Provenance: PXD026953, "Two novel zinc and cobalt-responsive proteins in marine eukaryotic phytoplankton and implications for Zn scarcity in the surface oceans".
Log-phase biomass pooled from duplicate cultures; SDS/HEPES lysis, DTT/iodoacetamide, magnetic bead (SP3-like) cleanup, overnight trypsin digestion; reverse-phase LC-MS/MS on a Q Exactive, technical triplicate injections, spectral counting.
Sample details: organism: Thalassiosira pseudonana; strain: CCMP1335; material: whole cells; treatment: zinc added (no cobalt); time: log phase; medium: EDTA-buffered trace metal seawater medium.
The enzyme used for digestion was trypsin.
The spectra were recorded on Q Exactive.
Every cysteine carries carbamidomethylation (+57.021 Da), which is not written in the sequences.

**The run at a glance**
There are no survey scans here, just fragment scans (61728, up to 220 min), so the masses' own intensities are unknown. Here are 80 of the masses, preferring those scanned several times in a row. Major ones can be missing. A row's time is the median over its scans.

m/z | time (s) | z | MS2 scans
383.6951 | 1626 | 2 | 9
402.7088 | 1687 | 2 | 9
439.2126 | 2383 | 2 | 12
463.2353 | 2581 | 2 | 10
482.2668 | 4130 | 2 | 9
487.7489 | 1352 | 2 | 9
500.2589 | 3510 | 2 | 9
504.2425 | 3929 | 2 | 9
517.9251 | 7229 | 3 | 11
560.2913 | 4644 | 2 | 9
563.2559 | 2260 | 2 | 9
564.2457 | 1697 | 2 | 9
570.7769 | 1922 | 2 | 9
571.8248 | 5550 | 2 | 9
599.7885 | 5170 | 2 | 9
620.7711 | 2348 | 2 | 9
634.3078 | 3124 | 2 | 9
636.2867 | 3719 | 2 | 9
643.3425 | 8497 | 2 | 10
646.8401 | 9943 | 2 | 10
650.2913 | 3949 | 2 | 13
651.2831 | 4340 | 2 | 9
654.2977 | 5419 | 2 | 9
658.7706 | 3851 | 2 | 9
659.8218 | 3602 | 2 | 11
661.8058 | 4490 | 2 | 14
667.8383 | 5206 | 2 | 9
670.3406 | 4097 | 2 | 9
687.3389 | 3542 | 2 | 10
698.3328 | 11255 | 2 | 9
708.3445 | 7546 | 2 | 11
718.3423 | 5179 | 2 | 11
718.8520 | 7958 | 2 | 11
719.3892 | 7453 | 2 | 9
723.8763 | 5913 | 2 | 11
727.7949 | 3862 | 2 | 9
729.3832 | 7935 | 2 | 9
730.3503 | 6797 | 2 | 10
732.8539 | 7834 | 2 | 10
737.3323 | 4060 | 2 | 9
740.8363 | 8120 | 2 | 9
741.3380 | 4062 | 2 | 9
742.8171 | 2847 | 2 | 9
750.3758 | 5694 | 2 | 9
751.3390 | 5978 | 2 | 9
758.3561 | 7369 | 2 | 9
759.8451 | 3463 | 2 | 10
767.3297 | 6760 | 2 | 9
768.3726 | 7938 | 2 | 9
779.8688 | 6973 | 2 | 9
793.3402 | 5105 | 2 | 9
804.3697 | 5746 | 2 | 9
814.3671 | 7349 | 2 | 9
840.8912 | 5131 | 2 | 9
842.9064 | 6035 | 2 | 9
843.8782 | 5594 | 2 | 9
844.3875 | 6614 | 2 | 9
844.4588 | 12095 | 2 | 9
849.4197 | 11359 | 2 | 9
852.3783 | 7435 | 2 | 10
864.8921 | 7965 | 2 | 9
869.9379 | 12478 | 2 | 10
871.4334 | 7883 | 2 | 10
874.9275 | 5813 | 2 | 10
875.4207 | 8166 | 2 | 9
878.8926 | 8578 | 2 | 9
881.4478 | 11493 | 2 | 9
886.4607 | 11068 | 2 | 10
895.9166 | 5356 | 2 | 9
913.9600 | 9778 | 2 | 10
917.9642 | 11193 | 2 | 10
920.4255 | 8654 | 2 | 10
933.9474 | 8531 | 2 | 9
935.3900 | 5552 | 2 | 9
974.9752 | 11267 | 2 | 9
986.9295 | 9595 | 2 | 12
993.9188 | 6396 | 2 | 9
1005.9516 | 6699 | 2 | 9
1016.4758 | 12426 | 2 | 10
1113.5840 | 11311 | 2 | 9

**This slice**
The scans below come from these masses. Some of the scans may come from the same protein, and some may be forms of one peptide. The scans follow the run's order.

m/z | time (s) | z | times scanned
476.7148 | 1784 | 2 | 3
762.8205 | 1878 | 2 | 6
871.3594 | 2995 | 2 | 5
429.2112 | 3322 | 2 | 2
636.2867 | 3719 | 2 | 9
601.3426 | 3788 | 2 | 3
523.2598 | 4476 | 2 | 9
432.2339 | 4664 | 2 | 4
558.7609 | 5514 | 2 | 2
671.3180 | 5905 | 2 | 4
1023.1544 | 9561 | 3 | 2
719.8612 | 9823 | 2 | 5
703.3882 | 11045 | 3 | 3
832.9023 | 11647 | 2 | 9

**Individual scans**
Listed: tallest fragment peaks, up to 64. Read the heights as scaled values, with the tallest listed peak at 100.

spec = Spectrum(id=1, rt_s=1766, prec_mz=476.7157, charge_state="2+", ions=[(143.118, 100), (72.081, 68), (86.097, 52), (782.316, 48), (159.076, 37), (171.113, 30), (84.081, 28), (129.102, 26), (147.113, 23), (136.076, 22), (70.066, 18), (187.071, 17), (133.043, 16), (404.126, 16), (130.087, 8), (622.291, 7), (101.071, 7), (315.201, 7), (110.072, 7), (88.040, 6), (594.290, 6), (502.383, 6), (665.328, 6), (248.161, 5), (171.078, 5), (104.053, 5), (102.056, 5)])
What each peak is: Imm-V at 72.081, Imm-K-NH3 at 84.081, Imm-D at 88.040, Imm-Q at 101.071, Imm-M at 104.053, y1-H2O at 129.102, y1-NH3 at 130.087, Imm-C(cam) at 133.043, a2 at 143.118, y1 at 147.113, b2 at 171.113, y2 at 248.161, internal CDQ at 404.126, y5 at 622.291, y6 at 782.316
Leading candidate: AVCDQMTK (high, 95%)

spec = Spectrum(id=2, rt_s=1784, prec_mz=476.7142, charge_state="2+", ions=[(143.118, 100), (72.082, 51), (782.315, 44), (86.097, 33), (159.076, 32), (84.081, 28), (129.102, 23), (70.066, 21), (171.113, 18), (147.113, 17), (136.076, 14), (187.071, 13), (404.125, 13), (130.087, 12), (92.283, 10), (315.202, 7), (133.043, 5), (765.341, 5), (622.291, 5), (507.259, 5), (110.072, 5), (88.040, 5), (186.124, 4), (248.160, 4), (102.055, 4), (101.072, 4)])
The same precursor as scan 1 and at about the same time. Recurring here: that scan's b2, y1, y2, y5 and y6.
What each peak is: Imm-V at 72.082, Imm-K-NH3 at 84.081, Imm-D at 88.040, Imm-Q at 101.072, y1-H2O at 129.102, y1-NH3 at 130.087, Imm-C(cam) at 133.043, a2 at 143.118, y1 at 147.113, b2 at 171.113, y2 at 248.160, internal CDQ at 404.125, y4 at 507.259, y5 at 622.291, y6 at 782.315
Leading candidate: AVCDQMTK (very high, 99%)

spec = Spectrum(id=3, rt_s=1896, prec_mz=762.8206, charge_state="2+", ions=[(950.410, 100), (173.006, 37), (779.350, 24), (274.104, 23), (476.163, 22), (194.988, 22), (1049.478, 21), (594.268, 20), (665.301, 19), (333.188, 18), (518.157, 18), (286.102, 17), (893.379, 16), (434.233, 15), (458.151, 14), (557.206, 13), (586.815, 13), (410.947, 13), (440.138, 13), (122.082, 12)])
What each peak is: internal TGD at 274.104, b3-H2O at 286.102, y3 at 333.188, y4 at 434.233, b5-H2O at 458.151, b5 at 476.163, y5 at 594.268, y6 at 665.301, y7 at 779.350, y8 at 893.379, y9 at 950.410, y10 at 1049.478
Leading candidate: DSTGDVGNNACTGTR (very high, 99%)

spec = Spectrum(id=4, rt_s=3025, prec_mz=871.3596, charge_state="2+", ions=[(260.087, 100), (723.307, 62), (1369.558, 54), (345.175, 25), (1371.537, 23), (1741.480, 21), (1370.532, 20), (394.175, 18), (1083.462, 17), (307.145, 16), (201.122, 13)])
What each peak is: internal LS at 201.122, b3 at 260.087, y2 at 307.145, y3 at 394.175, y6 at 723.307, y9 at 1083.462, y12 at 1369.558
Leading candidate: SGDIGNDSCLSNQSCK (high, 90%)

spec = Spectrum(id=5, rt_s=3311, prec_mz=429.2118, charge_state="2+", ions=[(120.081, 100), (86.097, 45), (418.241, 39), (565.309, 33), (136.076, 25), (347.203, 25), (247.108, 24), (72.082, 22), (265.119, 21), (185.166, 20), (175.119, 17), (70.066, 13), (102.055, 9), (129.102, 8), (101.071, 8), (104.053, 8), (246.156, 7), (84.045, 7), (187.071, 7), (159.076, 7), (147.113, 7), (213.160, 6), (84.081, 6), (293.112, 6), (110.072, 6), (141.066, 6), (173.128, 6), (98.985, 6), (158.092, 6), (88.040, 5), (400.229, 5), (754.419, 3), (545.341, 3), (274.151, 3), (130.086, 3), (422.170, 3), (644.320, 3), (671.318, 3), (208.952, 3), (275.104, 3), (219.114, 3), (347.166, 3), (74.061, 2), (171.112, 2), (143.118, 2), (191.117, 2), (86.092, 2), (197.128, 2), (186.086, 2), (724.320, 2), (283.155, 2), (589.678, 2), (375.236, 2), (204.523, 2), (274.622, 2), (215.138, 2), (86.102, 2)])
What each peak is: Imm-T at 74.061, Imm-E-H2O at 84.045, a1 at 102.055, Imm-F at 120.081, Imm-Y at 136.076, y1-NH3 at 158.092, y1 at 175.119, internal FA-CO at 191.117, internal FA at 219.114, y2 at 246.156, a2 at 265.119, y5-H2O++ at 274.151, b2-H2O at 275.104, y5++ at 283.155, b2 at 293.112, y3 at 347.203, y4-H2O at 400.229, y4 at 418.241, b3-H2O at 422.170, y5 at 565.309
Leading candidate: EYFATAR (very high, 99%)

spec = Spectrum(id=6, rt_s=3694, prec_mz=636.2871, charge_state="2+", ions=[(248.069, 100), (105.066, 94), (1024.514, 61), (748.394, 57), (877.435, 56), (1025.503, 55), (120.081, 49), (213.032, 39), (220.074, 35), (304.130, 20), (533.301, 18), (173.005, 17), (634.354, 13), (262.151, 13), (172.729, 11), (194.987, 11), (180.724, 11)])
What each peak is: Imm-F at 120.081, a2 at 220.074, b2 at 248.069, y2 at 262.151, y5 at 533.301, y6 at 634.354, y7 at 748.394, y8 at 877.435, y9 at 1024.514
Leading candidate: SCFENTGTISR (very high, 99%)

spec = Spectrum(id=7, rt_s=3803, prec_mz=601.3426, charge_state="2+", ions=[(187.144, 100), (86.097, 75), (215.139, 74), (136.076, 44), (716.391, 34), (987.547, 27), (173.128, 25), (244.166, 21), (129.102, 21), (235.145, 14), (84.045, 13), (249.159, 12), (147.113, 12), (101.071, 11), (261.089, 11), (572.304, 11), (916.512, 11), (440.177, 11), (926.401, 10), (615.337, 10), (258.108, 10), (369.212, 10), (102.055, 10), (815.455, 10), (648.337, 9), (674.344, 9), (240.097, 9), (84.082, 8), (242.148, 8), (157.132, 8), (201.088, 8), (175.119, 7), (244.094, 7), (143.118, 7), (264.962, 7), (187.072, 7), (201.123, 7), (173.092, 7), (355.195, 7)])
What each peak is: Imm-Q-NH3 at 84.045, Imm-K-NH3 at 84.082, Imm-L/I at 86.097, Imm-Q at 101.071, y1-H2O at 129.102, y1 at 147.113, internal AT at 173.092, internal TV-CO at 173.128, a2 at 187.144, internal TV at 201.123, b2 at 215.139, y2 at 244.166, y3-NH3 at 355.195, b4-H2O at 369.212, y6 at 615.337, y7 at 716.391, y8 at 815.455, y9 at 916.512, y10 at 987.547
Leading candidate: TLATVTATAQPK (very high, 99%)

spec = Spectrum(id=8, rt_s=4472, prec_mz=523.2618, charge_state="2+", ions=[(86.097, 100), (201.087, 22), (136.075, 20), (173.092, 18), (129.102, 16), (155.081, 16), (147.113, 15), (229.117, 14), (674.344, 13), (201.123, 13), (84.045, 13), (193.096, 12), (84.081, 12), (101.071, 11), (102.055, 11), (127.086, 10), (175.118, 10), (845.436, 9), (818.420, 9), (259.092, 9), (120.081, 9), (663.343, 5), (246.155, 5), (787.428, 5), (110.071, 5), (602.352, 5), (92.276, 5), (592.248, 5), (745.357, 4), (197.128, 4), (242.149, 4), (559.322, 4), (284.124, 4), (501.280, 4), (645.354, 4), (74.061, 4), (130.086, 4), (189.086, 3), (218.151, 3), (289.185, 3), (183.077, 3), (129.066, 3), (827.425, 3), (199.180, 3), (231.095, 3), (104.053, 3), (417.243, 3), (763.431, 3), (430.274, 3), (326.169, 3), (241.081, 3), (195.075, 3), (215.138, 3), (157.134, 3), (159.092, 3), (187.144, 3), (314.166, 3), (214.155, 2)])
What each peak is: Imm-E-H2O at 84.045, Imm-L/I at 86.097, a1 at 102.055, y1 at 175.118, a2 at 231.095, b2-H2O at 241.081, y2 at 246.155, b2 at 259.092, y4 at 430.274, y5 at 559.322, y6 at 674.344, y7 at 787.428
Leading candidate: EEIDEALAR (very high, 99%)

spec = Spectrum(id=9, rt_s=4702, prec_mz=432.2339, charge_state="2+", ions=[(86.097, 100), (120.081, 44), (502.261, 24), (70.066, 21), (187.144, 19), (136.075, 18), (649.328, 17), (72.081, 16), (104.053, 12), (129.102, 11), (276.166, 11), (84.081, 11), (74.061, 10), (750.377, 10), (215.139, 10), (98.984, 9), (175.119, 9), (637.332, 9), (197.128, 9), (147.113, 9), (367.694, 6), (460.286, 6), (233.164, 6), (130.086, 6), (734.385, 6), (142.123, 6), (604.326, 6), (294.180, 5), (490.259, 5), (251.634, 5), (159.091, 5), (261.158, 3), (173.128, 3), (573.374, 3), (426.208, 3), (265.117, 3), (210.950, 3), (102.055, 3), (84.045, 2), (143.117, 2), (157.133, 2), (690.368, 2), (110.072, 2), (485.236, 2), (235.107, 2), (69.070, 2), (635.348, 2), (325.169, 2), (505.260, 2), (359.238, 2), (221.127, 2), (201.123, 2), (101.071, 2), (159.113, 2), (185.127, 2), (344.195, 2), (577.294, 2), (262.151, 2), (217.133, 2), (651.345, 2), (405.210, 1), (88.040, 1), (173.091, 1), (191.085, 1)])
What each peak is: Imm-P at 70.066, Imm-T at 74.061, Imm-E-H2O at 84.045, Imm-L/I at 86.097, Imm-E at 102.055, Imm-F at 120.081, y1 at 175.119, a2 at 187.144, b2-H2O at 197.128, b2 at 215.139, y4++ at 251.634, y2 at 276.166, y5++ at 325.169, b3-H2O at 344.195, y3 at 405.210, y4-NH3 at 485.236, y4 at 502.261, y5 at 649.328, y6 at 750.377
Leading candidate: ITFPETR (very high, 99%)

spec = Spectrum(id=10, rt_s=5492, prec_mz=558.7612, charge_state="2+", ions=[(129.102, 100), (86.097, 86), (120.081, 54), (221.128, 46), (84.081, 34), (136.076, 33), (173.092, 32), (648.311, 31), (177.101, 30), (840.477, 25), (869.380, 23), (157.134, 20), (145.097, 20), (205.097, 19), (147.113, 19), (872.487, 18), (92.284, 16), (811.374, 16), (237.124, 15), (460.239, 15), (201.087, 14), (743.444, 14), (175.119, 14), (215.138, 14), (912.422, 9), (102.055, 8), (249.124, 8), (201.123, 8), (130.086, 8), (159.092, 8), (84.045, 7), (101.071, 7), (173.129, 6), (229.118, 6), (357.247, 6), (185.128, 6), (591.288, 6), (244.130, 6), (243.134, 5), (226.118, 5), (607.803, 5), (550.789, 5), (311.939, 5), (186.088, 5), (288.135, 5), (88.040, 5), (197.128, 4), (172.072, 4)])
What each peak is: Imm-E-H2O at 84.045, Imm-E at 102.055, Imm-F at 120.081, Imm-Y at 136.076, y1 at 175.119, a2 at 177.101, b2 at 205.097, b3-H2O at 288.135, y5 at 591.288, y6 at 648.311, y7 at 811.374, y8 at 912.422
Leading candidate: GFTYGGEMVR (very high, 99%)

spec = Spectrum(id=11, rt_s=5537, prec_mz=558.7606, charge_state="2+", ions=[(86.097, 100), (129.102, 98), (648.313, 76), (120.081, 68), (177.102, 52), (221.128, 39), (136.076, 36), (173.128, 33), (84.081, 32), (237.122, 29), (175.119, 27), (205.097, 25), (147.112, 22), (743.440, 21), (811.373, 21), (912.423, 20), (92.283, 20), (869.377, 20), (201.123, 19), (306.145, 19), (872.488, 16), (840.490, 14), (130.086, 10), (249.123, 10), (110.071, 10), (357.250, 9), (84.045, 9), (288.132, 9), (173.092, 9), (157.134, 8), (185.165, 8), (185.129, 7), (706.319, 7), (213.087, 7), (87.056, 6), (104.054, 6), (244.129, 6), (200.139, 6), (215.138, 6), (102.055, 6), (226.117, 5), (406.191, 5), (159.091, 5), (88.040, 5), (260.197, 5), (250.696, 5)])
Same precursor as scan 10. The peaks in common include that scan's b2, y1, y6, y7 and y8.
What each peak is: Imm-E-H2O at 84.045, Imm-E at 102.055, Imm-M at 104.054, Imm-F at 120.081, Imm-Y at 136.076, y1 at 175.119, a2 at 177.102, b2 at 205.097, b3-H2O at 288.132, b3 at 306.145, y7++ at 406.191, y6 at 648.313, y7 at 811.373, y8 at 912.423
Leading candidate: GFTYGGEMVR (high, 90%)

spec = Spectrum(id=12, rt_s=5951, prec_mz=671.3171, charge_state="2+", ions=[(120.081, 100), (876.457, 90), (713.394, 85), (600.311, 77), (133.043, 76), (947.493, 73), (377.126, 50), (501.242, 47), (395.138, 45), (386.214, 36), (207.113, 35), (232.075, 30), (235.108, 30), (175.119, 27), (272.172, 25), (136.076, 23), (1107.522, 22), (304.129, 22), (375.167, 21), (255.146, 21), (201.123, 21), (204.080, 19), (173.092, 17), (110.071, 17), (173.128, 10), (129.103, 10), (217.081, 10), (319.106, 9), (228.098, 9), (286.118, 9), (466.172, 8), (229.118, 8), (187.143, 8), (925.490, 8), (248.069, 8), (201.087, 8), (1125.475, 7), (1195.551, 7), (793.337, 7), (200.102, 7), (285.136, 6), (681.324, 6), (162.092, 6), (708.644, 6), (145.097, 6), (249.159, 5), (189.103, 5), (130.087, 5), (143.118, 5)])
What each peak is: Imm-F at 120.081, Imm-C(cam) at 133.043, Imm-Y at 136.076, y1 at 175.119, internal CA-CO at 204.080, a2 at 207.113, internal CA at 232.075, b2 at 235.108, internal SC at 248.069, y2-NH3 at 255.146, y2 at 272.172, internal SCA at 319.106, b3-H2O at 377.126, y3 at 386.214, b3 at 395.138, b4 at 466.172, y4 at 501.242, y5 at 600.311, y6 at 713.394, y7 at 876.457, y8 at 947.493, y9 at 1107.522
Leading candidate: FSCAYLVDNPR (very high, 99%)

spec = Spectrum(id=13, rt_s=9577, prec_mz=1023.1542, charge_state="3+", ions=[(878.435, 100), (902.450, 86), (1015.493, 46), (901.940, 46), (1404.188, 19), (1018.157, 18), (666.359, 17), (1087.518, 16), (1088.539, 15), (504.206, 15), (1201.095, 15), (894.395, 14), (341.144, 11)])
What each peak is: internal PEN at 341.144, b4 at 504.206, y5 at 666.359, y7 at 878.435, b7 at 894.395, y16++ at 901.940, y8 at 1015.493, y19++ at 1087.518, y21++ at 1201.095, y24++ at 1404.188
Leading candidate: YPENYNIEELPAAGQSYIHPDTYVQR (high, 90%)

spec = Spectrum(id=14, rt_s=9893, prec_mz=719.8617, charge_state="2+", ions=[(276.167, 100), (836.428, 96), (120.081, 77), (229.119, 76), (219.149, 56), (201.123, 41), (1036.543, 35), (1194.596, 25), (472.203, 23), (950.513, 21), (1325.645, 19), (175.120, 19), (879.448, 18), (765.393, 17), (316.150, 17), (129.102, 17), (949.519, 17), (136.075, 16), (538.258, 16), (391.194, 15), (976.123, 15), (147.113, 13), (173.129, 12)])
What each peak is: Imm-F at 120.081, y1 at 175.120, a2 at 201.123, b2 at 229.119, y2 at 276.167, b3 at 316.150, y3 at 391.194, b5-H2O at 472.203, y4 at 538.258, y6 at 765.393, y7 at 836.428, y8 at 949.519, y9 at 1036.543, y12 at 1325.645
Leading candidate: IDSSSIANLFDTR (very high, 99%)

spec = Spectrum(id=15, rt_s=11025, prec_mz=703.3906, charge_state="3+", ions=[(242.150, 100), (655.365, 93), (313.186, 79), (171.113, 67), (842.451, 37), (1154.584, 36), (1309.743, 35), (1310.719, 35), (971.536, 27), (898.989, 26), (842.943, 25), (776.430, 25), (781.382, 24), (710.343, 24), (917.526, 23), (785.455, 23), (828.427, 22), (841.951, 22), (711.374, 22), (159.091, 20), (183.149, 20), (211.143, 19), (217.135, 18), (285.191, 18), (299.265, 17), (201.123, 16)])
What each peak is: b2 at 171.113, internal PL-CO at 183.149, internal PL at 211.143, b3 at 242.150, a4 at 285.191, b4 at 313.186, y13++ at 655.365, y14-NH3++ at 711.374, y15++ at 776.430, y8 at 785.455, y16++ at 841.951, y16++ iso1 at 842.451, y10 at 971.536, y13 at 1309.743
Leading candidate: GLAAIMLEPLQGEGGIRPGTK (high, 90%)

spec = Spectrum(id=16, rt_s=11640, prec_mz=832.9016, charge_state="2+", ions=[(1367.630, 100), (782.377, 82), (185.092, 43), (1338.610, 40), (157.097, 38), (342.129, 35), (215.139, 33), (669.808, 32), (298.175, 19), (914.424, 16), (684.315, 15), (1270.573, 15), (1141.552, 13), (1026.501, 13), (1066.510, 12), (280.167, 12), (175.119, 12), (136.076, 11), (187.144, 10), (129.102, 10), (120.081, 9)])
What each peak is: Imm-F at 120.081, a2 at 157.097, y1 at 175.119, b2 at 185.092, b3-H2O at 280.167, b3 at 298.175, internal PED at 342.129, y11++ at 684.315, y6 at 782.377, y8 at 1026.501, y10 at 1270.573, y11 at 1367.630
Leading candidate: SPLPEDLMPEFSFR (very high, 99%)

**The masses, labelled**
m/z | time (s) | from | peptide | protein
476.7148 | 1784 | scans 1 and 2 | AVCDQMTK | acetylornithine transaminase (B8CGH5)
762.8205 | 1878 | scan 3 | DSTGDVGNNACTGTR | DUF7640 domain-containing protein (B8C8R2)
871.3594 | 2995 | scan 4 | SGDIGNDSCLSNQSCK | DUF7640 domain-containing protein (B8C8R2)
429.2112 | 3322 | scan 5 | EYFATAR | acetylornithine transaminase (B8CGH5)
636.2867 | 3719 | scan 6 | SCFENTGTISR | DUF7640 domain-containing protein (B8C8R2)
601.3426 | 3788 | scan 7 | TLATVTATAQPK | acetylornithine transaminase (B8CGH5)
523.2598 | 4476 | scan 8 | EEIDEALAR | acetylornithine transaminase (B8CGH5)
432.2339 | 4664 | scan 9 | ITFPETR | DUF7640 domain-containing protein (B8C8R2)
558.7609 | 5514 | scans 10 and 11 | GFTYGGEMVR | acetylornithine transaminase (B8CGH5)
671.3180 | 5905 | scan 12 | FSCAYLVDNPR | Chitin-binding type-1 domain-containing protein (B5YLV4)
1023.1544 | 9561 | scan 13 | YPENYNIEELPAAGQSYIHPDTYVQR | Chitin-binding type-1 domain-containing protein (B5YLV4)
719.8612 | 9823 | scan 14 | IDSSSIANLFDTR | acetylornithine transaminase (B8CGH5)
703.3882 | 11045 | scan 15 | GLAAIMLEPLQGEGGIRPGTK | acetylornithine transaminase (B8CGH5)
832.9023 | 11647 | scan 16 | SPLPEDLMPEFSFR | Chitin-binding type-1 domain-containing protein (B5YLV4)

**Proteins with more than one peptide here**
- Scans 1, 2, 5, 7, 8, 10, 11, 14 and 15: 7 peptides of acetylornithine transaminase (THAPSDRAFT_270136, B8CGH5, Thalassiosira pseudonana). These scans cover residues 60-72, 122-129, 200-211, 215-224, 259-286 and 461-469 of its 479 residues.
- Scans 3, 4, 6 and 9: 4 peptides of DUF7640 domain-containing protein (THAPSDRAFT_8219, B8C8R2, Thalassiosira pseudonana). These scans cover residues 438-444 and 576-617 of its 1095 residues.
- Scans 12, 13 and 16: 3 peptides of Chitin-binding type-1 domain-containing protein (THAPS_12594, B5YLV4, Thalassiosira pseudonana). These scans cover residues 86-111, 414-424 and 727-740 of its 862 residues.